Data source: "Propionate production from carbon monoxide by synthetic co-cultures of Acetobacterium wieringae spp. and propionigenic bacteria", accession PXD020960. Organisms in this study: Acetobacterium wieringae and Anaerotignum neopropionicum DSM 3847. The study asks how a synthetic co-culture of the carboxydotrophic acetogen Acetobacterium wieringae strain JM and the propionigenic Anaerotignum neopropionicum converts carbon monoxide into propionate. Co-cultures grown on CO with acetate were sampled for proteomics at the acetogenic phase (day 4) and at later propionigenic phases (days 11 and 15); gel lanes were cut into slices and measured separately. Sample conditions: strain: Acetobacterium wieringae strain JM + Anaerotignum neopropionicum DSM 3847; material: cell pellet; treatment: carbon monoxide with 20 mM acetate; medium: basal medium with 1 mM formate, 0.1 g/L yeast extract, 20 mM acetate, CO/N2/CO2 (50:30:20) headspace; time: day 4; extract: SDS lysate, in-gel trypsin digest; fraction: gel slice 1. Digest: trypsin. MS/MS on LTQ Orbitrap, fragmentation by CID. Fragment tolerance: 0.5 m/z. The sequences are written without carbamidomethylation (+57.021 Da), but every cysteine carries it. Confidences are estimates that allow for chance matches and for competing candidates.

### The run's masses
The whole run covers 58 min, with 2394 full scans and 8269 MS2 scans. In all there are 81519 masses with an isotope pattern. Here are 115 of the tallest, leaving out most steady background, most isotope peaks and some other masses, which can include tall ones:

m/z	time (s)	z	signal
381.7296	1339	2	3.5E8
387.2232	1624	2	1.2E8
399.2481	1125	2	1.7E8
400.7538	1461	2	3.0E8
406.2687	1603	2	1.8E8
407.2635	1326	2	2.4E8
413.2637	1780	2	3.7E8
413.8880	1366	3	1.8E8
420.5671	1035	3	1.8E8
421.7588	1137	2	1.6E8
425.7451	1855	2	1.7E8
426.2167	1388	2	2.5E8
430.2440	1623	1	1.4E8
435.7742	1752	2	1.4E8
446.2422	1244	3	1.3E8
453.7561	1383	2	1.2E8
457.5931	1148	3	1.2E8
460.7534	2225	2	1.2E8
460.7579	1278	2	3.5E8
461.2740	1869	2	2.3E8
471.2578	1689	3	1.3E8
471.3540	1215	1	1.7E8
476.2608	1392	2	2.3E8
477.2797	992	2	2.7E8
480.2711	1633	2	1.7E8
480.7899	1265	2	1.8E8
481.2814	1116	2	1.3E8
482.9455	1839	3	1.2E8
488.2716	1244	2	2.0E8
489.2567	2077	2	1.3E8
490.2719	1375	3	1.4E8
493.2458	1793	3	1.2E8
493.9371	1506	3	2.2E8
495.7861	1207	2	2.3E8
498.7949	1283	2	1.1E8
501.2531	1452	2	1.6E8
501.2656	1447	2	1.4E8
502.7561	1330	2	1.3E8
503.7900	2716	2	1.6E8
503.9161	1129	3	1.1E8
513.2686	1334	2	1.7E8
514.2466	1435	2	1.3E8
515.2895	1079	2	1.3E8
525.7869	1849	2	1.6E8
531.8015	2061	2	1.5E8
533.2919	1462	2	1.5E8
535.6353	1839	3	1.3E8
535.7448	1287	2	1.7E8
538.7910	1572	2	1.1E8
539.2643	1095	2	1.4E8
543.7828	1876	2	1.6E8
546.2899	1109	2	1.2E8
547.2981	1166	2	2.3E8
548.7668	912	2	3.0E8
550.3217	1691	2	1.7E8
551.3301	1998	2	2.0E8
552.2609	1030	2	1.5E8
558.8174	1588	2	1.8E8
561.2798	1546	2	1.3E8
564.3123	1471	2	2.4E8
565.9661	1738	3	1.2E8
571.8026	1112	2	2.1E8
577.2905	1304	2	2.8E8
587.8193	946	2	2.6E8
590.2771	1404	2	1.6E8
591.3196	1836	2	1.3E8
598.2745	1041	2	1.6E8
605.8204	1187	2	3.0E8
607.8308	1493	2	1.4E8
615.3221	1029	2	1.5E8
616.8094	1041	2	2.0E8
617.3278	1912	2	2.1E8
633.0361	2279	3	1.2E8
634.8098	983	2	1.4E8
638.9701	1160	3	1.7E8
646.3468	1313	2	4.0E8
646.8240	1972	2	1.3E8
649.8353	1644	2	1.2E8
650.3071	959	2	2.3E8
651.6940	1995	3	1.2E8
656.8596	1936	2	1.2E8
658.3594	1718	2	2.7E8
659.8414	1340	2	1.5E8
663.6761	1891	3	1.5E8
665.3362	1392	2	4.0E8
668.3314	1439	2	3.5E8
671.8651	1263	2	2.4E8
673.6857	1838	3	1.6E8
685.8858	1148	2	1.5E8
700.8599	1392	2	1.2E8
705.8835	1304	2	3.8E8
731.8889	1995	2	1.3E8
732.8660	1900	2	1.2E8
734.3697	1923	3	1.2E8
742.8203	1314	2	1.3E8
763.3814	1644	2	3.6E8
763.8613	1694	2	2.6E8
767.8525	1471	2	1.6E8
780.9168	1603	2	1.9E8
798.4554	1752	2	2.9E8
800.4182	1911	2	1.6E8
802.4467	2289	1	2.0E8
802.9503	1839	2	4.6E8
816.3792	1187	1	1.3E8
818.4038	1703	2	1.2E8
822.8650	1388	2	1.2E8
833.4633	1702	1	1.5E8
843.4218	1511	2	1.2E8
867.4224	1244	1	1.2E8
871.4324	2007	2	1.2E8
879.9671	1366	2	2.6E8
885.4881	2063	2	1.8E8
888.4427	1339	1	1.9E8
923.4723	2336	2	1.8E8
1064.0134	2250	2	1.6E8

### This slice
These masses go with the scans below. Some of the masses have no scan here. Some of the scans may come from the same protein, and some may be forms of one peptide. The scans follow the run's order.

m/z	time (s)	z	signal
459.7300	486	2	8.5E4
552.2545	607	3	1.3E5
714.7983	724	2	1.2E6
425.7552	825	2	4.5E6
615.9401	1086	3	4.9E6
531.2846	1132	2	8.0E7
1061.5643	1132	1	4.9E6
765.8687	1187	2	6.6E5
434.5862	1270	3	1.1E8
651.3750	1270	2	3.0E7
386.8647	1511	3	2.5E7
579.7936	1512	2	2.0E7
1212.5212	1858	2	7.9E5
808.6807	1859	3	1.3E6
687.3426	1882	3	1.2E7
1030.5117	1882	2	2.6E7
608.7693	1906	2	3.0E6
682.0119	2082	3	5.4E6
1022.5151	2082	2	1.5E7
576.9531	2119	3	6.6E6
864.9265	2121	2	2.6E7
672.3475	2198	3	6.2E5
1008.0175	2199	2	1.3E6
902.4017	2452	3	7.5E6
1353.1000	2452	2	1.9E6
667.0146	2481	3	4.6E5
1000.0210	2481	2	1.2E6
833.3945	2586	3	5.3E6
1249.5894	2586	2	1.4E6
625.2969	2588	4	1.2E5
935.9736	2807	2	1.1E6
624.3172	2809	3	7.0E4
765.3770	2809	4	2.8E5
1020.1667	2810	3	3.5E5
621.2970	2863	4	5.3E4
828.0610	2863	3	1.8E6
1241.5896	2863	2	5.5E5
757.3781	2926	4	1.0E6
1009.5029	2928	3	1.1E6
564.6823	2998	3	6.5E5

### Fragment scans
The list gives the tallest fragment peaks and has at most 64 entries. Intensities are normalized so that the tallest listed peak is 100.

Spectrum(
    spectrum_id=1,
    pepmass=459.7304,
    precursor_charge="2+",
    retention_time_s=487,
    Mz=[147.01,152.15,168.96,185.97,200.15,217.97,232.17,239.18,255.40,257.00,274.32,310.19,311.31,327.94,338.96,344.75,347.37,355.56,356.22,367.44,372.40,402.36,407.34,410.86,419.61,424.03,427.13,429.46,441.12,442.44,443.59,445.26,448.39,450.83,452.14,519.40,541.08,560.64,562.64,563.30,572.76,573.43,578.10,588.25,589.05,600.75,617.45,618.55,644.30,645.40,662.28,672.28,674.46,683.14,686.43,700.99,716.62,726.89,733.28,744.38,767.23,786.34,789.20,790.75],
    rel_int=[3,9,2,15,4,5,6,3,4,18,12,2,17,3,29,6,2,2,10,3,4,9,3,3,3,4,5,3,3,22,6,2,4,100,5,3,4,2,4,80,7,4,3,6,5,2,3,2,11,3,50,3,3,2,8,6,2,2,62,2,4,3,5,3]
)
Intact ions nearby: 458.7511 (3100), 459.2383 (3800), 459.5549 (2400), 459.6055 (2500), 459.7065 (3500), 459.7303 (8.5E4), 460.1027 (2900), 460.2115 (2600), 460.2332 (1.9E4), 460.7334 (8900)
Annotated peaks: y1 +K = 147.01, y2 +A = 217.97, y5 +DTE = 563.30, y6 +V = 662.28, y7 +A = 733.28, b2 +AN = 185.97, b3 +A = 257.00, b4 +V = 356.22, y6-18 = 644.30, b2-17 = 168.96, b3-18 = 239.18, b4-17 = 338.96, b7-18 = 683.14, precursor-18(2+) = 450.83, y6-18+i = 645.40
Potential peptides:
  ANAVDTEAK, 99%
Protein: Pyruvate:ferredoxin oxidoreductase (nifJ_3, A0A136WEC6, Anaerotignum neopropionicum)

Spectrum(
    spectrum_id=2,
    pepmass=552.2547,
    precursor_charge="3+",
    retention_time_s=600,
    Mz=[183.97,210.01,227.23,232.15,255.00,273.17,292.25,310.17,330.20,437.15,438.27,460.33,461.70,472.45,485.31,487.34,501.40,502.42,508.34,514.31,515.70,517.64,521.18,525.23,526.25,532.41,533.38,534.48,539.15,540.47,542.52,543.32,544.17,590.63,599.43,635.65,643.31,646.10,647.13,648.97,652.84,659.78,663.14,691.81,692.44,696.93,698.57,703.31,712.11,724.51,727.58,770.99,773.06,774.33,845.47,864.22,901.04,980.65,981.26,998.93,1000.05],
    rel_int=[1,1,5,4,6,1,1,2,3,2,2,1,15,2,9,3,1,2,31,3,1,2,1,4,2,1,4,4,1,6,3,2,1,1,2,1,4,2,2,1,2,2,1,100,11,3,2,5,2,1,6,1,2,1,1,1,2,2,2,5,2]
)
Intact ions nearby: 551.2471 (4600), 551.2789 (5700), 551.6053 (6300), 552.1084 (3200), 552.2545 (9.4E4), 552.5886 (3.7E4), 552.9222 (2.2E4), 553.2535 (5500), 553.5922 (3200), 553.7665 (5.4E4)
Annotated peaks: y2 +GR = 232.15, y11(2+) = 643.31, y12(2+) +P = 691.81, y12(3+) = 461.70, y13(2+) +A = 727.58, y13(3+) = 485.31, y3-17 = 330.20, y14-18(3+) = 508.34, b14-18(2+) = 703.31
Potential peptides:
  GGSAPSM(+15.99)PYTTNKDGR, 99%
Protein: Pyruvate:ferredoxin oxidoreductase (nifJ_3, A0A136WEC6, Anaerotignum neopropionicum)

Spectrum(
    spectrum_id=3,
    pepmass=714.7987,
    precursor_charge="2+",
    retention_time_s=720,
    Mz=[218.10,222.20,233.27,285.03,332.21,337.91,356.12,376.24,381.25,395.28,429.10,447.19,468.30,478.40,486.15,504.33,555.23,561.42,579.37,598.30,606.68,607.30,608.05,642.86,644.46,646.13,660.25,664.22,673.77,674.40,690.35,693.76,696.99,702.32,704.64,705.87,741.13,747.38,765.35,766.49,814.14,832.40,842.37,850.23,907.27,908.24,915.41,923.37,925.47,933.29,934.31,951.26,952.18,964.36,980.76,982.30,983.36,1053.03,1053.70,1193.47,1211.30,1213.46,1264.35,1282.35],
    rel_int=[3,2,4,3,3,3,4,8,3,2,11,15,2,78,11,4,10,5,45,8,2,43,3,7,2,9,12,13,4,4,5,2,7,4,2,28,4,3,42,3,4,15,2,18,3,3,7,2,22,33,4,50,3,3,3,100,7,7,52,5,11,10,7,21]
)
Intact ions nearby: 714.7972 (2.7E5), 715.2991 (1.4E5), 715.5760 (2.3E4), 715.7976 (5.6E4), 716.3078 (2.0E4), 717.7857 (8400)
Annotated peaks: y2 +AK = 218.10, y3 +Y = 381.25, y4 +P = 478.40, y5 +T = 579.37, y7 +GE = 765.35, y8 +C = 925.47, y9 +G = 982.30, y10 +A = 1053.70, y11 +C = 1213.46, y11(2+) = 607.30, y12(2+) +A = 642.86, b4 = 376.24, b5 +A = 447.19, b6 +G = 504.33, b7 +C = 664.22, b9 +GE = 850.23, b10 +T = 951.26, b12 +PY = 1211.30, b13 +A = 1282.35, y5-18 = 561.42, y6-18 = 690.35, y7-18 = 747.38, y8-18 = 907.27, y9-18 = 964.36, b5-18 = 429.10, b6-18 = 486.15, b7-18 = 646.13, b9-18 = 832.40, b10-18 = 933.29, b12-18 = 1193.47, b13-18 = 1264.35, a10 = 923.37, precursor-18(2+) = 705.87, y7+i = 766.49, b10-18+i = 934.31, b10+i = 952.18, y9+i = 983.36
Potential peptides:
  SGACAGCGETPYAK, 99%
Protein: Pyruvate:ferredoxin oxidoreductase (nifJ_3, A0A136WEC6, Anaerotignum neopropionicum)

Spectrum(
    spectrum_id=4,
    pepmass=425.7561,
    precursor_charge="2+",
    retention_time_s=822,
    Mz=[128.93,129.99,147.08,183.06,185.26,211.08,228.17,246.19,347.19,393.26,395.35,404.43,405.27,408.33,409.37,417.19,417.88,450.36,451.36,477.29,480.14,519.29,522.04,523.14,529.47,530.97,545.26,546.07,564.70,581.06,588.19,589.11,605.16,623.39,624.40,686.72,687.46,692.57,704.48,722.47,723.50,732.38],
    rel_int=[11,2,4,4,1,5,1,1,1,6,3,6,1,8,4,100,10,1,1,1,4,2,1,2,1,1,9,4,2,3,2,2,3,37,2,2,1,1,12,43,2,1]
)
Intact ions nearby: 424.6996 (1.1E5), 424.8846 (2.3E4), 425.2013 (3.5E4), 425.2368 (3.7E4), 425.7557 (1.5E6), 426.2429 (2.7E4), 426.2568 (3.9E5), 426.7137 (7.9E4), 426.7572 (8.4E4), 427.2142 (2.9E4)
Annotated peaks: y1 +K = 147.08, y2 +V = 246.19, y3 +F = 393.26, y5 +TE = 623.39, y6 +V = 722.47, b6 = 704.48, b2-17 = 211.08, precursor-18(2+) = 417.19, y5+i = 624.40, y6+i = 723.50
Potential peptides:
  KVTEFVK, 99%
Protein: Pyruvate:ferredoxin oxidoreductase (nifJ_3, A0A136WEC6, Anaerotignum neopropionicum)

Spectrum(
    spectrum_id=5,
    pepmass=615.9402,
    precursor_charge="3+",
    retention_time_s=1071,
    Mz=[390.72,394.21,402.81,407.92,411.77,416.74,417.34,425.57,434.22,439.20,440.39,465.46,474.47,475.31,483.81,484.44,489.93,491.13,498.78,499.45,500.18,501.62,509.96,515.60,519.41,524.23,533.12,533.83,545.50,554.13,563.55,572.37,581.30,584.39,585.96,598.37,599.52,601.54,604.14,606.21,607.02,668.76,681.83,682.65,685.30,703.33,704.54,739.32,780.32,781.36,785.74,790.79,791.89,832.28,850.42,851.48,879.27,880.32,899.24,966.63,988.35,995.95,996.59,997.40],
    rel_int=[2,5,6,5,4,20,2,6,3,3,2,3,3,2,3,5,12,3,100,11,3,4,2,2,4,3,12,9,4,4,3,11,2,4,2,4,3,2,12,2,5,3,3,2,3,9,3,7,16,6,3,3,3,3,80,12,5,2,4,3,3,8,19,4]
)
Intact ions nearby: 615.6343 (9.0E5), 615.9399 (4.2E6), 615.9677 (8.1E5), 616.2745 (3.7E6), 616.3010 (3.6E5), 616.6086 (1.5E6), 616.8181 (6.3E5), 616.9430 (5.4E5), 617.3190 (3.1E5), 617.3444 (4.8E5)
Annotated peaks: y3 +YEK = 439.20, y5 +AA = 581.30, y7 +GT = 739.32, y9 +PC = 996.59, y9(2+) = 498.78, y10(2+) +F = 572.37, b7 = 703.33, y9-18(2+) = 489.93, b8-18(2+) = 416.74, b8 or b16(2+) = 850.42, y9+i = 997.40
Potential peptides:
  SGREDGTFPCGTAAYEK, 99%
Protein: Pyruvate:ferredoxin oxidoreductase (nifJ_3, A0A136WEC6, Anaerotignum neopropionicum)

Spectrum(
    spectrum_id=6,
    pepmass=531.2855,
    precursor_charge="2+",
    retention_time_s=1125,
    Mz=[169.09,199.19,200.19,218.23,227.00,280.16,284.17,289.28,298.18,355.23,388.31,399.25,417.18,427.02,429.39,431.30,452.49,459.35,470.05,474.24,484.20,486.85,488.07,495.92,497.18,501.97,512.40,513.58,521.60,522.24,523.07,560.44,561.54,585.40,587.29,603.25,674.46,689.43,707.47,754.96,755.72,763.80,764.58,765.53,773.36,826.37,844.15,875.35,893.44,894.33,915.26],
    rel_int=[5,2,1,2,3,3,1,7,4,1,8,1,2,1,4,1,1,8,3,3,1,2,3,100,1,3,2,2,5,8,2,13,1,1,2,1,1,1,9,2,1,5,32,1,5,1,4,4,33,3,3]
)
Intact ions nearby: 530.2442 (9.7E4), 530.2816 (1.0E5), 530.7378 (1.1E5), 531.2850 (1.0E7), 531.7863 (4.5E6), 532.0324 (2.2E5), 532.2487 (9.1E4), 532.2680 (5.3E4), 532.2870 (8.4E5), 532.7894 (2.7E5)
Annotated peaks: y3 +AAK = 289.28, y4 +V = 388.31, y5 +A = 459.35, y6 +T = 560.44, y7 +F = 707.47, y8 +G = 764.58, y9 +E = 893.44, y10(2+) +P = 495.92, b2 +AP = 169.09, b3 +E = 298.18, b8 = 773.36, b3-18 = 280.16, a5 = 474.24, y6+i = 561.54, y8+i = 765.53, y9+i = 894.33
Potential peptides:
  APEGFTAVAAK, 99%
Protein: Pyruvate:ferredoxin oxidoreductase (nifJ_3, A0A136WEC6, Anaerotignum neopropionicum)

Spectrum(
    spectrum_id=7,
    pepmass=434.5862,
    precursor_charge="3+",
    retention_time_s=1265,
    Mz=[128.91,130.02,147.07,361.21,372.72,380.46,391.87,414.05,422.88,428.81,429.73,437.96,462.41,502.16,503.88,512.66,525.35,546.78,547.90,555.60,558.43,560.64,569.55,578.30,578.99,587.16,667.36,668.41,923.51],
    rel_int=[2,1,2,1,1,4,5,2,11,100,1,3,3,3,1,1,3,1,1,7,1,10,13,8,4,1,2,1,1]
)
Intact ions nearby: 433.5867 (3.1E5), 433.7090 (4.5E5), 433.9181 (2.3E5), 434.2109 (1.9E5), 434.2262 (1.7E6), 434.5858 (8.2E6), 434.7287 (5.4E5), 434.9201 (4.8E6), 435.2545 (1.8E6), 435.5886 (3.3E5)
Annotated peaks: y1 +K = 147.07, y6(2+) = 380.46, y7(2+) +D = 437.96, y8(2+) +K = 502.16, y10(3+) +GI = 391.87, b5-18 = 525.35, b8-18(2+) = 462.41, b10-18(2+) = 569.55, precursor-18(3+) = 428.81
Potential peptides:
  EGIKDRLETLK, 99%
Protein: Pyruvate:ferredoxin oxidoreductase (nifJ_3, A0A136WEC6, Anaerotignum neopropionicum)

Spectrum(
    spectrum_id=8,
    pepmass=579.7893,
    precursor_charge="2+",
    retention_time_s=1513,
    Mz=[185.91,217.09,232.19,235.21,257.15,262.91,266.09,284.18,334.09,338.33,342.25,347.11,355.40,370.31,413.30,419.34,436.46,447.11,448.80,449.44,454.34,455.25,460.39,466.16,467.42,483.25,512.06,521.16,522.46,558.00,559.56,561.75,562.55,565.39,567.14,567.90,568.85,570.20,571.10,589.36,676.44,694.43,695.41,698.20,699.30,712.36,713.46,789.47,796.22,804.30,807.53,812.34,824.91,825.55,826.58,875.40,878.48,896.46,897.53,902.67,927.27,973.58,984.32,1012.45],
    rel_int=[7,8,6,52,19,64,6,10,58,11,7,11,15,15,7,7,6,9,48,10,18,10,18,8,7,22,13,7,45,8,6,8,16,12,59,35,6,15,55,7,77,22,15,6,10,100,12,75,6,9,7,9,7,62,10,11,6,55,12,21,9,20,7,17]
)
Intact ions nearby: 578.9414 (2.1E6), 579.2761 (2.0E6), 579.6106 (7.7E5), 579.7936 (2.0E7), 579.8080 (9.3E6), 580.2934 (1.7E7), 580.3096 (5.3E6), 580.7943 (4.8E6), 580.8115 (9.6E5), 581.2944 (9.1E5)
Annotated peaks: y2 +HK = 284.18, y3 +A = 355.40, y4 +V = 454.34, y6 +EE = 712.36, y7 +L = 825.55, y7(2+) = 413.30, y8 +A = 896.46, y8(2+) = 448.80, y9(2+) +F = 522.46, b2 +DF = 262.91, b3 +A = 334.09, b4 +L = 447.11, b7 +EEV = 804.30, b8 +A = 875.40, b9 +H = 1012.45, y2-18 = 266.09, y5-18 = 565.39, y6-18 = 694.43, y7-18 = 807.53, y8-18 = 878.48, a2 = 235.21, a4 = 419.34, precursor-18(2+) = 571.10, y6+i = 713.46, y7+i = 826.58, y8+i = 897.53
Potential peptides:
  DFALEEVAHK, 90%
Protein: Pyruvate:ferredoxin oxidoreductase (nifJ_3, A0A136WEC6, Anaerotignum neopropionicum)

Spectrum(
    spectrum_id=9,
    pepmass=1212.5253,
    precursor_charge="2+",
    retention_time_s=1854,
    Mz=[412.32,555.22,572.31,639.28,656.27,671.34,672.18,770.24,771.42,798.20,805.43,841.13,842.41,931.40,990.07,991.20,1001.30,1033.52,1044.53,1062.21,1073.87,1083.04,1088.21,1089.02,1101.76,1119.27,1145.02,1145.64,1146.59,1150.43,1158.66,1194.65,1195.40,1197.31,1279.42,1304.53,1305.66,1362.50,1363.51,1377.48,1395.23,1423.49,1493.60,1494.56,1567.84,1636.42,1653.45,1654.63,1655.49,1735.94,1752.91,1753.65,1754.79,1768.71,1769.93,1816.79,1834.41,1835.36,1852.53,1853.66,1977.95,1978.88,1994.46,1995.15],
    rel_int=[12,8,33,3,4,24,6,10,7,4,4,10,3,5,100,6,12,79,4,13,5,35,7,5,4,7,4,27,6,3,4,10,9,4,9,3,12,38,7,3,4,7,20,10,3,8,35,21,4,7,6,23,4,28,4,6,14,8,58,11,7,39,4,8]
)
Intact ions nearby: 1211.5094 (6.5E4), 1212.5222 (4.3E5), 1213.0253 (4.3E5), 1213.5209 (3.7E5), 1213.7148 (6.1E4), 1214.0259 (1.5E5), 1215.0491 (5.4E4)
Annotated peaks: y4 = 412.32, y5 +C = 572.31, y6 +V = 671.34, y7 +V = 770.24, y9 +CA = 1001.30, y11 +GS = 1145.64, y12 +C = 1305.66, y13 +G = 1362.50, y14 +M = 1493.60, y15 +C = 1653.45, y16 +D = 1768.71, y18 +PL = 1978.88, y18(2+) = 990.07, y19(2+) +S = 1033.52, y20(2+) +V = 1083.04, b6 = 656.27, b8 +DC = 931.40, b9 +M = 1062.21, b10 +G = 1119.27, b11 +C = 1279.42, b13 +GS = 1423.49, b16 +CAV = 1753.65, b17 +V = 1852.53, y5-17 = 555.22, b6-17 = 639.28, b9-18 = 1044.53, b15-18 or y15-17 = 1636.42, y6+i = 672.18, y11+i = 1146.59, y13+i = 1363.51, y14+i = 1494.56, b16+i = 1754.79, b17+i = 1853.66
Potential peptides:
  MQVSPLDCMGCGSCAVVCPAPK, 99%
Protein: Pyruvate:ferredoxin oxidoreductase (nifJ_3, A0A136WEC6, Anaerotignum neopropionicum)

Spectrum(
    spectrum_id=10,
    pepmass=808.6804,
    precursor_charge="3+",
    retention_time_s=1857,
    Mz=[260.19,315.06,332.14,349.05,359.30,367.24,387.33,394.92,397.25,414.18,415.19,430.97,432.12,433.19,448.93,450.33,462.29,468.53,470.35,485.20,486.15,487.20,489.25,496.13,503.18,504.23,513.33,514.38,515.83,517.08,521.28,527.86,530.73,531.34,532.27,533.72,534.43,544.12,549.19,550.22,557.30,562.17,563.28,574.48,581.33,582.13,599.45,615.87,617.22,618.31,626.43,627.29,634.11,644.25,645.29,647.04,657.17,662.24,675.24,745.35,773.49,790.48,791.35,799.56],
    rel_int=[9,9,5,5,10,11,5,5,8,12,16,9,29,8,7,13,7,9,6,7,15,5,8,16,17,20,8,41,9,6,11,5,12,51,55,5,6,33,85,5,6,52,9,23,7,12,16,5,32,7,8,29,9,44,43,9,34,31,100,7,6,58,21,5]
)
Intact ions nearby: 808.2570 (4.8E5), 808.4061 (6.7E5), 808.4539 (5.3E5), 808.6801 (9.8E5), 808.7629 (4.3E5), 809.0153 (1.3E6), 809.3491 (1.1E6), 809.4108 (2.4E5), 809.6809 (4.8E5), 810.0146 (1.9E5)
Annotated peaks: y3 +APK = 315.06, b2 +MQ = 260.19, b3 +V = 359.30
Potential peptides:
  MQVSPLDCMGCGSCAVVCPAPK, 60%
  something else, 40%
Protein: Pyruvate:ferredoxin oxidoreductase (nifJ_3, A0A136WEC6, Anaerotignum neopropionicum), if the peptide is right

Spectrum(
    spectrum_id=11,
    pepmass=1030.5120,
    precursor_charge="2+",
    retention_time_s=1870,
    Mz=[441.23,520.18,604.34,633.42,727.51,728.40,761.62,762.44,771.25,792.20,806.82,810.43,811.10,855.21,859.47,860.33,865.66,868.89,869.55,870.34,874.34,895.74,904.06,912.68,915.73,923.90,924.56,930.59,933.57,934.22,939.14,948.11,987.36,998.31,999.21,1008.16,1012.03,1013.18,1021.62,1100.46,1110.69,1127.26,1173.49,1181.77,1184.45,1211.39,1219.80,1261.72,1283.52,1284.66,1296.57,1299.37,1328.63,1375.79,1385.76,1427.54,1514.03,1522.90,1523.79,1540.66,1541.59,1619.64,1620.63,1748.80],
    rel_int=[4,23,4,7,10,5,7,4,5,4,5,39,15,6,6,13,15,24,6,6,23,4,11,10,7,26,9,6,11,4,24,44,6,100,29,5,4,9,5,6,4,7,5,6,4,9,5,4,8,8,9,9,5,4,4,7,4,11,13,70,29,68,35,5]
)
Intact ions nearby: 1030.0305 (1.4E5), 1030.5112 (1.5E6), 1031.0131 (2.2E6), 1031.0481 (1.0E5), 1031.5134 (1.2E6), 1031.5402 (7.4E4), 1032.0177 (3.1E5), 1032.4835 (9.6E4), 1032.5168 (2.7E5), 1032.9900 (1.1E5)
Annotated peaks: y6 = 633.42, y9 +GDK = 933.57, y12 +AQE = 1261.72, y13 +N = 1375.79, y15 +PM(+15.99) = 1619.64, y15(2+) = 810.43, y16(2+) +Q = 874.34, y17(2+) +V = 923.90, b4 = 441.23, b9 = 998.31, b10 +E = 1127.26, b11 +G = 1184.45, b12 +D = 1299.37, b13 +K = 1427.54, b14 +L = 1540.66, b16(2+) +PV = 868.89, b17(2+) +S = 912.68, b18(2+) +A = 948.11, y8-17 = 859.47, y11-17 = 1173.49, b14-17 = 1523.79, a7 = 771.25, y5 or b5-18 = 520.18, y14 or b14-18 = 1522.90, precursor-18(2+) = 1021.62, b9+i = 999.21, b14+i = 1541.59, y15+i = 1620.63
Potential peptides:
  NVVQPM(+15.99)NAQEGDKLPVSAF, 99%
Protein: Pyruvate:ferredoxin oxidoreductase (nifJ_3, A0A136WEC6, Anaerotignum neopropionicum)

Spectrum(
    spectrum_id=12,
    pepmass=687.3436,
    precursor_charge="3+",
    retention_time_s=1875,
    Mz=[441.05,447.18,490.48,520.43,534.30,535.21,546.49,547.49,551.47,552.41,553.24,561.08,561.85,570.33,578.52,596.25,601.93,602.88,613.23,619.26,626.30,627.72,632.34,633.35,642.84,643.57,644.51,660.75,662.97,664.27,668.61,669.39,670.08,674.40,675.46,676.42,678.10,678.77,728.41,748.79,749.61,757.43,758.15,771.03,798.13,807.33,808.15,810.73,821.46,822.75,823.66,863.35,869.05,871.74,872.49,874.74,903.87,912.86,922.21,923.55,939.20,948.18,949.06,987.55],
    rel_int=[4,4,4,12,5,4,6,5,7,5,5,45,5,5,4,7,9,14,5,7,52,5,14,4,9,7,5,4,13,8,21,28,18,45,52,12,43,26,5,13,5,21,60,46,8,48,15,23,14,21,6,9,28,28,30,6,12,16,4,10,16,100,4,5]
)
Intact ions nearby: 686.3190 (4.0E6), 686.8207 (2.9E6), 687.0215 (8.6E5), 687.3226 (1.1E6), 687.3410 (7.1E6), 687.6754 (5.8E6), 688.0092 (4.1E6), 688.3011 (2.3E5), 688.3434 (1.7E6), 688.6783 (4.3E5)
Same neutral mass as scan 11, at another charge and at about the same time. Recurring here: scan 11's b16(2+), b17(2+) and b18(2+).
Annotated peaks: b14(2+) = 771.03, b16(2+) +PV = 869.05, b17(2+) +S = 912.86, b18(2+) +A = 948.18, b18-18(2+) = 939.20, y5 or b5-18 = 520.43, y15(2+) or b15-18(2+) = 810.73
Potential peptides:
  NVVQPM(+15.99)NAQEGDKLPVSAF, 98%
Protein: Pyruvate:ferredoxin oxidoreductase (nifJ_3, A0A136WEC6, Anaerotignum neopropionicum)

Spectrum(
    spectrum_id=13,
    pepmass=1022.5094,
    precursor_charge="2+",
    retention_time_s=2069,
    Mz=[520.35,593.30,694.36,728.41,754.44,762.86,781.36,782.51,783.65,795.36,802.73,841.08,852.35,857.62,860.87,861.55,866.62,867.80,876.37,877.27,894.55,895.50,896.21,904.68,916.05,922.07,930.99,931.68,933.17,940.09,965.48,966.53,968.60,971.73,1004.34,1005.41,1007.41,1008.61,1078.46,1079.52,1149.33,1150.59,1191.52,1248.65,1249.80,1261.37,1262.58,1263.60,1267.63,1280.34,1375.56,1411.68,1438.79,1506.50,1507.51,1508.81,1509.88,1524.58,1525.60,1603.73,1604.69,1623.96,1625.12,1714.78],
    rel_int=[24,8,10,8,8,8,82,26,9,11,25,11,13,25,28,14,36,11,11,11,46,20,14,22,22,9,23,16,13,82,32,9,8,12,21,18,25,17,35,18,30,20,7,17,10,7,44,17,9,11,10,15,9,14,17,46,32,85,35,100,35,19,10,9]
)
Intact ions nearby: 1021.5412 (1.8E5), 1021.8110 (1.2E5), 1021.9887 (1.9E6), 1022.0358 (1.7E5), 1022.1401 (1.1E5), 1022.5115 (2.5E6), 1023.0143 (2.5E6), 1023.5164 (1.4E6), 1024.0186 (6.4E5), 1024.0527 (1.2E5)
Compared with scan 11, the neutral mass is about 16.01 Da lighter. Recurring here: that scan's y12 and y13. Moved by the same mass, divided by the ion's charge: scan 11's b13 to 1411.68, b14 to 1524.58, b18(2+) to 940.09, y15 to 1603.73, y16(2+) to 866.62.
Annotated peaks: y8 = 876.37, y12 = 1261.37, y13 +N = 1375.56, y15 +PM = 1603.73, y16(2+) +Q = 866.62, y17(2+) +V = 916.05, y18(2+) +V = 965.48, b13 = 1411.68, b14 +L = 1524.58, b14(2+) = 762.86, b18(2+) = 940.09, y16-17 = 1714.78, b11-18 = 1150.59, y5 or b5-18 = 520.35, y14 or b14-18 = 1506.50, b14+i = 1525.60, y15+i = 1604.69
Potential peptides:
  NVVQPMNAQEGDKLPVSAF, 99%
Protein: Pyruvate:ferredoxin oxidoreductase (nifJ_3, A0A136WEC6, Anaerotignum neopropionicum)

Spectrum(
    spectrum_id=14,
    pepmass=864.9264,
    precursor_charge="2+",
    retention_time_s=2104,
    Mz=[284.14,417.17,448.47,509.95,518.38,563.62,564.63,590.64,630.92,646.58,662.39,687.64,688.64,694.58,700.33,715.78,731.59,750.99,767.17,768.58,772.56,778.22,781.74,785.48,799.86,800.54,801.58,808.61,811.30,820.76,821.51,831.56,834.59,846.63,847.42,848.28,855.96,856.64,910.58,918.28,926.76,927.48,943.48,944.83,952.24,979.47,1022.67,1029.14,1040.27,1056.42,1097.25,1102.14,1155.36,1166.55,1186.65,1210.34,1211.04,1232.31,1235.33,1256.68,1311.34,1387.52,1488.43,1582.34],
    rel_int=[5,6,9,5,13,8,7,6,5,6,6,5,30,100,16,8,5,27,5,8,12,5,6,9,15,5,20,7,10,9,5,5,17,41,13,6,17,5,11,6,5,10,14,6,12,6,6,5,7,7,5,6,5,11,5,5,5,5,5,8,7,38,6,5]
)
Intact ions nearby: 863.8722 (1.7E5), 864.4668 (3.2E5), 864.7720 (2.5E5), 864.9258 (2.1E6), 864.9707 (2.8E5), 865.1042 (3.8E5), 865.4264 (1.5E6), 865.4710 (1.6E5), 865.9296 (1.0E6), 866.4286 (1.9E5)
Annotated peaks: y4 = 448.47, y6 +VD = 662.39, y13 = 1387.52, y13(2+) = 694.58, y14(2+) +I = 750.99, b7 = 811.30, b11 = 1166.55, b9-17 = 979.47, precursor-18(2+) = 855.96
Potential peptides:
  VEIPADWANAVDTEAK, 99%
Protein: Pyruvate:ferredoxin oxidoreductase (nifJ_3, A0A136WEC6, Anaerotignum neopropionicum)

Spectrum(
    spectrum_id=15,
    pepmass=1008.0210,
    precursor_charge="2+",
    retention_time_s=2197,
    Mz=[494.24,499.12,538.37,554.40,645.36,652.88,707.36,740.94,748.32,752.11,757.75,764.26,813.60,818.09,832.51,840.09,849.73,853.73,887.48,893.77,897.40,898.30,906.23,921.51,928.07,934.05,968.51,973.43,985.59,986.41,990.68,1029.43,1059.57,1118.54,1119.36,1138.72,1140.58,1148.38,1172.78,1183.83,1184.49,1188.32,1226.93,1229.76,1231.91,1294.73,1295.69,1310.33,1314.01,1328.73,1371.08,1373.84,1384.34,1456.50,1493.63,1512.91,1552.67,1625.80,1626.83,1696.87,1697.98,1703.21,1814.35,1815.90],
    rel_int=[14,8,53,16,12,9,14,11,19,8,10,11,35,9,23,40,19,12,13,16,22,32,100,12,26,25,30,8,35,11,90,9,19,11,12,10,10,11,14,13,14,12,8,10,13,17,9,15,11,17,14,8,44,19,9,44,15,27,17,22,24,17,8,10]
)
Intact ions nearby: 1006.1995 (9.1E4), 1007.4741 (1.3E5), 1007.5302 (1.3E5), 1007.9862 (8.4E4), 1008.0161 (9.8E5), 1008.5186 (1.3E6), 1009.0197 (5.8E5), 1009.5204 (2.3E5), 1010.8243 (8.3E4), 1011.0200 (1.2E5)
Annotated peaks: y7 = 832.51, y10 +ASQ = 1118.54, y12 +PL = 1328.73, y13 +Q = 1456.50, y16 +LVM(+15.99) = 1815.90, b8 = 897.40, b9 +A = 968.51, b11 +SQ = 1183.83, b14 +EAE = 1512.91, b15 +I = 1625.80, b15(2+) = 813.60, b16 +A = 1696.87, b17(2+) +N = 906.23, y9-18 = 1029.43, b12-18 = 1294.73, b15+i = 1626.83, b16+i = 1697.98
Potential peptides:
  KALVM(+15.99)QPLASQEAEIANW, 99%
Protein: Pyruvate:ferredoxin oxidoreductase (nifJ_3, A0A136WEC6, Anaerotignum neopropionicum)

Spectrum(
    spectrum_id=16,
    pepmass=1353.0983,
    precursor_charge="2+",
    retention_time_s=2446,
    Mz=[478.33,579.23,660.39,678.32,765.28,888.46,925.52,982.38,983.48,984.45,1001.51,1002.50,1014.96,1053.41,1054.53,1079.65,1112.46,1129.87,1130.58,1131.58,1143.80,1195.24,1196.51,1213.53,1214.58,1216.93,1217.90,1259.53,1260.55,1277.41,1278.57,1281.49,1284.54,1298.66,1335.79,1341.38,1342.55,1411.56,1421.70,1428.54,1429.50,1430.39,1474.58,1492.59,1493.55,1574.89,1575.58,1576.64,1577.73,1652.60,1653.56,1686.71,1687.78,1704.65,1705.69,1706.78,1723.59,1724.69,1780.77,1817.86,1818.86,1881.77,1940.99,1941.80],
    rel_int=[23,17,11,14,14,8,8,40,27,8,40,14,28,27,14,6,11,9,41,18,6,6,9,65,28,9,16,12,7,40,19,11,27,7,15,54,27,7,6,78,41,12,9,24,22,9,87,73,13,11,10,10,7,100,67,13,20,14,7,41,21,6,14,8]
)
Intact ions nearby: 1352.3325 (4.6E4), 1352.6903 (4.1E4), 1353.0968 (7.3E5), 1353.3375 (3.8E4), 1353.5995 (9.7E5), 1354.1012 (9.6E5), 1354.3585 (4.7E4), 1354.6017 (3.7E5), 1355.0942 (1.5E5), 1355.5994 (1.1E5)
Compared with scan 3, the neutral mass is about 1276.60 Da heavier. Recurring here: scan 3's y4, y5, y7, y8, y9, y10 and y11. Shifted by that mass, divided by the ion's charge: scan 3's b4 to 1652.60 (b15 here), b5 to 1723.59 (b16 here), b6 to 1780.77 (b17 here), b7 to 1940.99 (b18 here), y12(2+) to 1281.49 (y23(2+) here).
Annotated peaks: y4 = 478.33, y5 +T = 579.23, y7 +GE = 765.28, y8 +C = 925.52, y9 +G = 982.38, y10 +A = 1053.41, y11 +C = 1213.53, y12 +A = 1284.54, y13 +G = 1341.38, y14 +S = 1428.54, y15 +F = 1575.58, y16 +E = 1704.65, y17 +L = 1817.86, y19(2+) +PL = 1014.96, y21(2+) +EE = 1143.80, y22(2+) +F = 1216.93, y23(2+) +Q = 1281.49, b6 = 678.32, b8 +PL = 888.46, b9 +L = 1001.51, b10 +E = 1130.58, b11 +F = 1277.41, b13 +SG = 1421.70, b14 +A = 1492.59, b15 +C = 1652.60, b16 +A = 1723.59, b17 +G = 1780.77, b18 +C = 1940.99, y11-18 = 1195.24, y11-17 = 1196.51, y14-17 = 1411.56, y16-18 = 1686.71, b6-18 = 660.39, b10-18 = 1112.46, b11-18 = 1259.53, b14-18 = 1474.58, b9+i = 1002.50, y10+i = 1054.53, b10+i = 1131.58, y11+i = 1214.58, b11+i = 1278.57, y13+i = 1342.55, y14+i = 1429.50, b14+i = 1493.55, y15+i = 1576.64, b15+i = 1653.56, y16-18+i = 1687.78, y16+i = 1705.69, b16+i = 1724.69, y17+i = 1818.86, b18+i = 1941.80
Potential peptides:
  GSQFEEPLLEFSGACAGCGETPYAK, 99%
Protein: Pyruvate:ferredoxin oxidoreductase (nifJ_3, A0A136WEC6, Anaerotignum neopropionicum)

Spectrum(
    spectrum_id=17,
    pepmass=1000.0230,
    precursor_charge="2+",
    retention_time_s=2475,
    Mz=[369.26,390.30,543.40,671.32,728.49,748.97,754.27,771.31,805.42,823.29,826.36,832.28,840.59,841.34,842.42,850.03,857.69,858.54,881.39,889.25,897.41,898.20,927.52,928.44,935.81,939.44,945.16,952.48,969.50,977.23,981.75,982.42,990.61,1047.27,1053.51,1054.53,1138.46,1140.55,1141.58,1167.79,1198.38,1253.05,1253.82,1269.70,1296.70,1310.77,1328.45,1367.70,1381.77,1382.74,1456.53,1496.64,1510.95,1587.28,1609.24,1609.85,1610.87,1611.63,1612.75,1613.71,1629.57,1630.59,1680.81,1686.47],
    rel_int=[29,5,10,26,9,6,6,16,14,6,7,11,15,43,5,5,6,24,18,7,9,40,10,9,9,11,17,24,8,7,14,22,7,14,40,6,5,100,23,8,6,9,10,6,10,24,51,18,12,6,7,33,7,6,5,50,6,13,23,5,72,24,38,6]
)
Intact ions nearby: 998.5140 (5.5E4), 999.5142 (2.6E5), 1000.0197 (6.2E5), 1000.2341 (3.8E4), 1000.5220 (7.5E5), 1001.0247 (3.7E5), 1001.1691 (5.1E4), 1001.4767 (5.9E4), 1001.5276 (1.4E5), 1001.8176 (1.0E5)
Against scan 15, the neutral mass is about 16.00 Da lighter. Recurring here: that scan's y7, y12 and y13. Shifted by that mass: scan 15's b8 to 881.39, b9 to 952.48, b11 to 1167.79, b14 to 1496.64, b15 to 1609.85.
Annotated peaks: y3 +ANW = 390.30, y7 = 832.28, y9 +SQ = 1047.27, y12 +PLA = 1328.45, y13 +Q = 1456.53, b5 = 543.40, b6 +Q = 671.32, b8 +PL = 881.39, b9 +A = 952.48, b11 +SQ = 1167.79, b12 +E = 1296.70, b13 +A = 1367.70, b14 +E = 1496.64, b14(2+) = 748.97, b15 +I = 1609.85, b15(2+) = 805.42, b16 +A = 1680.81, b16(2+) = 841.34, b17(2+) +N = 898.20, b15+i = 1610.87
Potential peptides:
  KALVMQPLASQEAEIANW, 99%
Protein: Pyruvate:ferredoxin oxidoreductase (nifJ_3, A0A136WEC6, Anaerotignum neopropionicum)

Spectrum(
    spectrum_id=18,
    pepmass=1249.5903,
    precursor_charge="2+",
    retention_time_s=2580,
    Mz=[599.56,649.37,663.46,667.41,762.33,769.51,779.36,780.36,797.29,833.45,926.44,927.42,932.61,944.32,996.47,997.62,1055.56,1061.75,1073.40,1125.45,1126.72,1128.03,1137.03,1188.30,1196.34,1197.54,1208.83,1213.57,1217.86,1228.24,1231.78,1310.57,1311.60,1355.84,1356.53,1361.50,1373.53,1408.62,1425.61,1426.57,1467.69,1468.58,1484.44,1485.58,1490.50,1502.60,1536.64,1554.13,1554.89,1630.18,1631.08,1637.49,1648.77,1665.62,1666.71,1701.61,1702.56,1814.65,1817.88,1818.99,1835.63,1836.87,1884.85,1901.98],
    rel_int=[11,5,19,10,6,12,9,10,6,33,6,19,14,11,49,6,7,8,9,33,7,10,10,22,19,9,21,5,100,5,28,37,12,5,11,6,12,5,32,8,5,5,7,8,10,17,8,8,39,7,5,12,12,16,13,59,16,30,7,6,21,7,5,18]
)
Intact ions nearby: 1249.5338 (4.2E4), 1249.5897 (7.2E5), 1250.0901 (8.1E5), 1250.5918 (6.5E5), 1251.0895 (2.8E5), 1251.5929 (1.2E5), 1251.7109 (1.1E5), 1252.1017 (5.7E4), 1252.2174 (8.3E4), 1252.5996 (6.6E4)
Annotated peaks: y7 = 663.46, y9 +GL = 833.45, y10 +Y = 996.47, y11 +E = 1125.45, y12 +A = 1196.34, y13 +N = 1310.57, y14 +D = 1425.61, y15 +E = 1554.89, y16 +F = 1701.61, y17 +L = 1814.65, y18 +S = 1901.98, y21(2+) +WAN = 1137.03, b8 = 797.29, b9 +F = 944.32, b10 +E = 1073.40, b11 +D = 1188.30, b13 +NA = 1373.53, b14 +E = 1502.60, b15 +Y = 1665.62, b17 +GL = 1835.63, y14-17 = 1408.62, y15-18 = 1536.64, y18-17 = 1884.85, y21-18(2+) = 1128.03, b7-17 = 667.41, b8-18 = 779.36, b8-17 = 780.36, b9-18 = 926.44, b9-17 = 927.42, b10-18 = 1055.56, b13-17 = 1356.53, b14-18 = 1484.44, b14-17 = 1485.58, b15-17 = 1648.77, b17-18 = 1817.88, y10+i = 997.62, y12+i = 1197.54, y13+i = 1311.60, y14+i = 1426.57, b15+i = 1666.71, y16+i = 1702.56, b17-18+i = 1818.99
Potential peptides:
  GPAWANSLFEDNAEYGLGM(+15.99)AAAVK, 99%
Protein: Pyruvate:ferredoxin oxidoreductase (nifJ_3, A0A136WEC6, Anaerotignum neopropionicum)

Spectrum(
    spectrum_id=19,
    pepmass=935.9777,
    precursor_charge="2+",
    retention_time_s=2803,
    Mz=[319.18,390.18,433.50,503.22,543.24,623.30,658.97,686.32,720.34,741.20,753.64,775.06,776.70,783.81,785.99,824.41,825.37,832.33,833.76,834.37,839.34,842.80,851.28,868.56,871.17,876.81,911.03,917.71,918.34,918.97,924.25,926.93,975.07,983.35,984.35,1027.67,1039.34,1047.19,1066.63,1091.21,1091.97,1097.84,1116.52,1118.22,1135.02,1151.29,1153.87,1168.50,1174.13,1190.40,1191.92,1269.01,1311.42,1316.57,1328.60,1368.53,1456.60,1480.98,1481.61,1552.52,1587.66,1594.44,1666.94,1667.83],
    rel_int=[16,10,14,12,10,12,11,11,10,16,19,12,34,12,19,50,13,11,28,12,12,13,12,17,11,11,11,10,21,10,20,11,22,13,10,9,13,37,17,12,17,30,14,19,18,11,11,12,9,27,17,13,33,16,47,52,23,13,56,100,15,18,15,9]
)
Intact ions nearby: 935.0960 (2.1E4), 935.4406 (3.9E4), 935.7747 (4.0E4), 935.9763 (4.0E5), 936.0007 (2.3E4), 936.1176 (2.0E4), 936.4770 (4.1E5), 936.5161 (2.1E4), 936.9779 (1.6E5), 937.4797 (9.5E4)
Against scan 17, the neutral mass is about 128.09 Da lighter. The peaks in common include that scan's y3, y7, y9, y12 and y13. Moved by the same mass: scan 17's b6 to 543.24 (b5 here), b9 to 824.41 (b8 here), b11 to 1039.34 (b10 here), b12 to 1168.50 (b11 here), b14 to 1368.53 (b13 here).
Annotated peaks: y2 +NW = 319.18, y3 +A = 390.18, y4 +I = 503.22, y7 +EAE = 832.33, y9 +SQ = 1047.19, y10 +A = 1118.22, y12 +PL = 1328.60, y13 +Q = 1456.60, y14 +M = 1587.66, b5 = 543.24, b8 +PLA = 824.41, b10 +SQ = 1039.34, b11 +E = 1168.50, b13 +AE = 1368.53, b14 +I = 1481.61, b15 +A = 1552.52, y12-17 = 1311.42, b6-17 = 623.30, b11-17 = 1151.29, precursor-18(2+) = 926.93, b8+i = 825.37
Potential peptides:
  ALVMQPLASQEAEIANW, 99%
Protein: Pyruvate:ferredoxin oxidoreductase (nifJ_3, A0A136WEC6, Anaerotignum neopropionicum)

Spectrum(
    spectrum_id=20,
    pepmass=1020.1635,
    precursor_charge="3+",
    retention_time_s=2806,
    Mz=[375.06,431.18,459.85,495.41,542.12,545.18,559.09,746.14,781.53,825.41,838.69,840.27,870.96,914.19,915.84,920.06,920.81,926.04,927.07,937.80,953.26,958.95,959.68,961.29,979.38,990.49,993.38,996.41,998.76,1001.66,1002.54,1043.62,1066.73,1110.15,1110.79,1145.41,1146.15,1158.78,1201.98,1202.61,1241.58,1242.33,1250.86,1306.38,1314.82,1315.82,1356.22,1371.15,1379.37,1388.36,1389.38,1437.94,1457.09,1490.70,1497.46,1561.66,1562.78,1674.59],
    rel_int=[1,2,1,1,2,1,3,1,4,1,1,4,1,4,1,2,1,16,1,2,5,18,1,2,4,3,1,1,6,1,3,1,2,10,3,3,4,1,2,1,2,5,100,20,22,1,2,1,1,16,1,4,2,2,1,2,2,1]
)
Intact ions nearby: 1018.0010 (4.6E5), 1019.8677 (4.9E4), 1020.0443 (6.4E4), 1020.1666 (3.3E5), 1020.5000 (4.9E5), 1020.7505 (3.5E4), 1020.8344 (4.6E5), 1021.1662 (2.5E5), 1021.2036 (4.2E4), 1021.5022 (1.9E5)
Annotated peaks: y13(2+) = 781.53, y17(2+) = 1002.54, y19(2+) +SQ = 1110.15, y20(2+) +A = 1145.41, y22(2+) +PL = 1250.86, y23(2+) +Q = 1314.82, y24(3+) +M(+15.99) = 926.04, y25(2+) +V = 1437.94, y25(3+) = 958.95, b8 = 840.27, b26(2+) = 1457.09, y24(2+) or b25(2+) = 1388.36
Potential peptides:
  ALVM(+15.99)QPLASQEAEIANW(+31.99)DFALEEVAHK, 85%
  something else, 15%
Protein: Pyruvate:ferredoxin oxidoreductase (nifJ_3, A0A136WEC6, Anaerotignum neopropionicum)

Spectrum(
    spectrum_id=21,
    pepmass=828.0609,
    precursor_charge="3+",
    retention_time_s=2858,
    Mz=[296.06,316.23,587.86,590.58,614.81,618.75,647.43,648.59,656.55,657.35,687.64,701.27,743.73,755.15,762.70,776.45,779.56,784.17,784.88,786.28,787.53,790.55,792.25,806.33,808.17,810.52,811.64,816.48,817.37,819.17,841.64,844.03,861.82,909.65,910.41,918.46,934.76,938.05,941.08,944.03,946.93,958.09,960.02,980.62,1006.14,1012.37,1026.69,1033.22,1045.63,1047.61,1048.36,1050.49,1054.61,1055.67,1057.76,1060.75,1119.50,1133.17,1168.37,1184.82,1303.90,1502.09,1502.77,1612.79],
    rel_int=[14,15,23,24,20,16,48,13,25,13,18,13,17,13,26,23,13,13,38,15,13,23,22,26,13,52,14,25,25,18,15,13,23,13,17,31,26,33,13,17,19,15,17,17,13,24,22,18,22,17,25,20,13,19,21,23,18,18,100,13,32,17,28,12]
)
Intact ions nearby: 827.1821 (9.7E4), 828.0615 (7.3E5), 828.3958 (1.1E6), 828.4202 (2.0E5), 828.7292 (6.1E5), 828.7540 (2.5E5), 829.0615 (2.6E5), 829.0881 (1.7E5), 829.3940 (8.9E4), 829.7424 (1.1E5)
Compared with scan 18, this peptide measures about 16.01 Da lighter. The peaks in common include that scan's b14. Shifted by that mass: that scan's y7 to 647.43, y9 to 817.37, y10 to 980.62.
Annotated peaks: y6 = 590.58, y7 +G = 647.43, y9 +GL = 817.37, y10 +Y = 980.62, b13(2+) = 687.64, b14 +E = 1502.77, b16(2+) +YG = 861.82, b17(2+) +L = 918.46, b18(2+) +G = 946.93, b20(2+) +MA = 1048.36, b22(2+) +AA = 1119.50, b23(2+) +V = 1168.37, b10-18 = 1055.67, b17-18(2+) = 909.65, b18-18(2+) = 938.05, a10 = 1045.63, y7+i = 648.59
Potential peptides:
  GPAWANSLFEDNAEYGLGMAAAVK, 60%
  something else, 40%
Protein: Pyruvate:ferredoxin oxidoreductase (nifJ_3, A0A136WEC6, Anaerotignum neopropionicum), if the peptide is right

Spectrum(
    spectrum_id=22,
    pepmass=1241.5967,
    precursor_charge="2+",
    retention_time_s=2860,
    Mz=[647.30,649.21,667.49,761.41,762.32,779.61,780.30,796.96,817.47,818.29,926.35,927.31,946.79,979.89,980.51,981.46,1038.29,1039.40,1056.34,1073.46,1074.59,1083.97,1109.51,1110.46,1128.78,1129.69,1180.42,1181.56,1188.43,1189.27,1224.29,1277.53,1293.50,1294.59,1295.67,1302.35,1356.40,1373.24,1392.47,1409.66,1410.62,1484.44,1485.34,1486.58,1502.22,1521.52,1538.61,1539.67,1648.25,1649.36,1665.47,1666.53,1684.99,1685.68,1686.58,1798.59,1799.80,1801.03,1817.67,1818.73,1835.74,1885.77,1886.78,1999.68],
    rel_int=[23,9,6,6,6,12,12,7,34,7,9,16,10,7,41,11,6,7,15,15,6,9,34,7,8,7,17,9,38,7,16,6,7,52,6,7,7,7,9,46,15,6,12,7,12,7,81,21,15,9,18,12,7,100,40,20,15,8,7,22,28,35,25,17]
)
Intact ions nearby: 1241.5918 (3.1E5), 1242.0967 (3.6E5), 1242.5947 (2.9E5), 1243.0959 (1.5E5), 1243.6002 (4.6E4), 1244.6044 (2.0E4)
Relative to scan 18, this peptide measures about 15.99 Da lighter. Recurring here: scan 18's b10, b11 and b17. Shifted by that mass: that scan's y7 to 647.30, y9 to 817.47, y10 to 980.51, y11 to 1109.51, y12 to 1180.42.
Annotated peaks: y7 = 647.30, y9 +GL = 817.47, y10 +Y = 980.51, y11 +E = 1109.51, y12 +A = 1180.42, y13 +N = 1294.59, y14 +D = 1409.66, y15 +E = 1538.61, y16 +F = 1685.68, y18 +SL = 1885.77, b10 = 1073.46, b11 +D = 1188.43, b12 +N = 1302.35, b17 = 1835.74, y13-17 = 1277.53, y14-17 = 1392.47, y15-17 = 1521.52, b8-17 = 780.30, b9-18 = 926.35, b9-17 = 927.31, b10-17 = 1056.34, b13-17 = 1356.40, b14-18 = 1484.44, b17-18 = 1817.67, b17-17 = 1818.73, y9+i = 818.29, y10+i = 981.46, b10+i = 1074.59, y11+i = 1110.46, y12+i = 1181.56, b11+i = 1189.27, y13+i = 1295.67, y14+i = 1410.62, y15+i = 1539.67, y16+i = 1686.58, y18+i = 1886.78
Potential peptides:
  GPAWANSLFEDNAEYGLGMAAAVK, 99%
Protein: Pyruvate:ferredoxin oxidoreductase (nifJ_3, A0A136WEC6, Anaerotignum neopropionicum)

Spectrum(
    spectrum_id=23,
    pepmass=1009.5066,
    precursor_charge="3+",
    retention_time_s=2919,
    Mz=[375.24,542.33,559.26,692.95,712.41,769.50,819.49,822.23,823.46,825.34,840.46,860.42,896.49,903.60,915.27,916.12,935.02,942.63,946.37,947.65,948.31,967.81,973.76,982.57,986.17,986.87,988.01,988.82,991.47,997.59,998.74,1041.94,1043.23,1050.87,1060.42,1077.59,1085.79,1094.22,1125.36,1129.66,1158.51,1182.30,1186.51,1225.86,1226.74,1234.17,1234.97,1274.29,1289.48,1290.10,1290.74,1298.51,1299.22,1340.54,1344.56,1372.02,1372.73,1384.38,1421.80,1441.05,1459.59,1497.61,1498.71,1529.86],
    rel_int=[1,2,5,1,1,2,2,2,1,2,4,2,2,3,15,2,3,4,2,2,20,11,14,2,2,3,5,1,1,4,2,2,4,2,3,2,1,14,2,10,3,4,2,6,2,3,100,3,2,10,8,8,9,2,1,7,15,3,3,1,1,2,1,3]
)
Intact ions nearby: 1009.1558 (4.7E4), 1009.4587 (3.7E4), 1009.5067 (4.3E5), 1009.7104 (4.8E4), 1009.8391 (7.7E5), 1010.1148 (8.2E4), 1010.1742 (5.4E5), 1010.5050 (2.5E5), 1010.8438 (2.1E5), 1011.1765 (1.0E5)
Compared with scan 20, the neutral mass is about 31.97 Da lighter. The peaks in common include that scan's b8. Shifted by that mass, divided by the ion's charge: that scan's y19(2+) to 1094.22, y20(2+) to 1129.66, y22(2+) to 1234.97, y23(2+) to 1298.51, y24(3+) to 915.27.
Annotated peaks: y9 = 1043.23, y10 +D = 1158.51, y13 +ANW = 1529.86, y19(2+) = 1094.22, y20(2+) +A = 1129.66, y22(2+) +PL = 1234.97, y23(2+) +Q = 1298.51, y24(3+) +M(+15.99) = 915.27, y25(2+) +V = 1421.80, y25(3+) = 948.31, b5 = 559.26, b7 +PL = 769.50, b8 +A = 840.46, b13 = 1384.38, b14 +I = 1497.61, b17(2+) +ANW = 935.02, y23-17(2+) or y23-18(2+) = 1290.10, b14+i = 1498.71
Potential peptides:
  ALVM(+15.99)QPLASQEAEIANWDFALEEVAHK, 99%
Protein: Pyruvate:ferredoxin oxidoreductase (nifJ_3, A0A136WEC6, Anaerotignum neopropionicum)

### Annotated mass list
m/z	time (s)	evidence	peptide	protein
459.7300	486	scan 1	ANAVDTEAK	Pyruvate:ferredoxin oxidoreductase (A0A136WEC6)
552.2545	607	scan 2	GGSAPSM(+15.99)PYTTNKDGR	Pyruvate:ferredoxin oxidoreductase (A0A136WEC6)
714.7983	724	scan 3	SGACAGCGETPYAK	Pyruvate:ferredoxin oxidoreductase (A0A136WEC6)
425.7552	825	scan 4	KVTEFVK	Pyruvate:ferredoxin oxidoreductase (A0A136WEC6)
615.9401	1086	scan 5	SGREDGTFPCGTAAYEK	Pyruvate:ferredoxin oxidoreductase (A0A136WEC6)
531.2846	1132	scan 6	APEGFTAVAAK	Pyruvate:ferredoxin oxidoreductase (A0A136WEC6)
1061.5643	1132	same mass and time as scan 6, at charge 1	APEGFTAVAAK	Pyruvate:ferredoxin oxidoreductase (A0A136WEC6)
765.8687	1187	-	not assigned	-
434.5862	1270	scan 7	EGIKDRLETLK	Pyruvate:ferredoxin oxidoreductase (A0A136WEC6)
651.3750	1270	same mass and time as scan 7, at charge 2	EGIKDRLETLK	Pyruvate:ferredoxin oxidoreductase (A0A136WEC6)
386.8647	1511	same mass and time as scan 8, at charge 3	DFALEEVAHK	Pyruvate:ferredoxin oxidoreductase (A0A136WEC6)
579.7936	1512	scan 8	DFALEEVAHK	Pyruvate:ferredoxin oxidoreductase (A0A136WEC6)
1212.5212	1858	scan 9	MQVSPLDCMGCGSCAVVCPAPK	Pyruvate:ferredoxin oxidoreductase (A0A136WEC6)
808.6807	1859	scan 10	MQVSPLDCMGCGSCAVVCPAPK (uncertain)	Pyruvate:ferredoxin oxidoreductase (A0A136WEC6), if the peptide is right
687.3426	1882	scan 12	NVVQPM(+15.99)NAQEGDKLPVSAF	Pyruvate:ferredoxin oxidoreductase (A0A136WEC6)
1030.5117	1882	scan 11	NVVQPM(+15.99)NAQEGDKLPVSAF	Pyruvate:ferredoxin oxidoreductase (A0A136WEC6)
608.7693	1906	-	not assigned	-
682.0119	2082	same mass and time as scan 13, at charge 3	NVVQPMNAQEGDKLPVSAF	Pyruvate:ferredoxin oxidoreductase (A0A136WEC6)
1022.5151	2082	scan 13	NVVQPMNAQEGDKLPVSAF	Pyruvate:ferredoxin oxidoreductase (A0A136WEC6)
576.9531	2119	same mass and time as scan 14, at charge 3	VEIPADWANAVDTEAK	Pyruvate:ferredoxin oxidoreductase (A0A136WEC6)
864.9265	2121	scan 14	VEIPADWANAVDTEAK	Pyruvate:ferredoxin oxidoreductase (A0A136WEC6)
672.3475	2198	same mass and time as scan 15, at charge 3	KALVM(+15.99)QPLASQEAEIANW	Pyruvate:ferredoxin oxidoreductase (A0A136WEC6)
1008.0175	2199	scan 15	KALVM(+15.99)QPLASQEAEIANW	Pyruvate:ferredoxin oxidoreductase (A0A136WEC6)
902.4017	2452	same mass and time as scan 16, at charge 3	GSQFEEPLLEFSGACAGCGETPYAK	Pyruvate:ferredoxin oxidoreductase (A0A136WEC6)
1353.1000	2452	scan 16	GSQFEEPLLEFSGACAGCGETPYAK	Pyruvate:ferredoxin oxidoreductase (A0A136WEC6)
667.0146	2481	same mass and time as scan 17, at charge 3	KALVMQPLASQEAEIANW	Pyruvate:ferredoxin oxidoreductase (A0A136WEC6)
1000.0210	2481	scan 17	KALVMQPLASQEAEIANW	Pyruvate:ferredoxin oxidoreductase (A0A136WEC6)
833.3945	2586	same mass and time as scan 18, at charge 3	GPAWANSLFEDNAEYGLGM(+15.99)AAAVK	Pyruvate:ferredoxin oxidoreductase (A0A136WEC6)
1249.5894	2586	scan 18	GPAWANSLFEDNAEYGLGM(+15.99)AAAVK	Pyruvate:ferredoxin oxidoreductase (A0A136WEC6)
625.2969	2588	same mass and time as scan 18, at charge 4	GPAWANSLFEDNAEYGLGM(+15.99)AAAVK	Pyruvate:ferredoxin oxidoreductase (A0A136WEC6)
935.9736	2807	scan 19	ALVMQPLASQEAEIANW	Pyruvate:ferredoxin oxidoreductase (A0A136WEC6)
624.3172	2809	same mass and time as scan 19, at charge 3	ALVMQPLASQEAEIANW	Pyruvate:ferredoxin oxidoreductase (A0A136WEC6)
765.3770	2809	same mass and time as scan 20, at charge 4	ALVM(+15.99)QPLASQEAEIANW(+31.99)DFALEEVAHK	Pyruvate:ferredoxin oxidoreductase (A0A136WEC6)
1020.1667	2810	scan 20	ALVM(+15.99)QPLASQEAEIANW(+31.99)DFALEEVAHK	Pyruvate:ferredoxin oxidoreductase (A0A136WEC6)
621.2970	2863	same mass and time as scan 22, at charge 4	GPAWANSLFEDNAEYGLGMAAAVK	Pyruvate:ferredoxin oxidoreductase (A0A136WEC6)
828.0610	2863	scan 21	GPAWANSLFEDNAEYGLGMAAAVK (uncertain)	Pyruvate:ferredoxin oxidoreductase (A0A136WEC6), if the peptide is right
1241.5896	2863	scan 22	GPAWANSLFEDNAEYGLGMAAAVK	Pyruvate:ferredoxin oxidoreductase (A0A136WEC6)
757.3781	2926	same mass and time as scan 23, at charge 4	ALVM(+15.99)QPLASQEAEIANWDFALEEVAHK	Pyruvate:ferredoxin oxidoreductase (A0A136WEC6)
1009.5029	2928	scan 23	ALVM(+15.99)QPLASQEAEIANWDFALEEVAHK	Pyruvate:ferredoxin oxidoreductase (A0A136WEC6)
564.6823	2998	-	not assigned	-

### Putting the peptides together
- Scans 1, 2, 3, 4, 5, 6, 7, 8, 9, 11, 12, 13, 14, 15, 16, 17, 18, 19, 20, 22 and 23: 16 peptides of Pyruvate:ferredoxin oxidoreductase (nifJ_3, A0A136WEC6, Anaerotignum neopropionicum). These scans cover residues 615-630, 634-676, 719-729, 740-789, 800-824, 847-886 and 890-900 of its 1175 residues. Scans 10 and 21 may belong here too.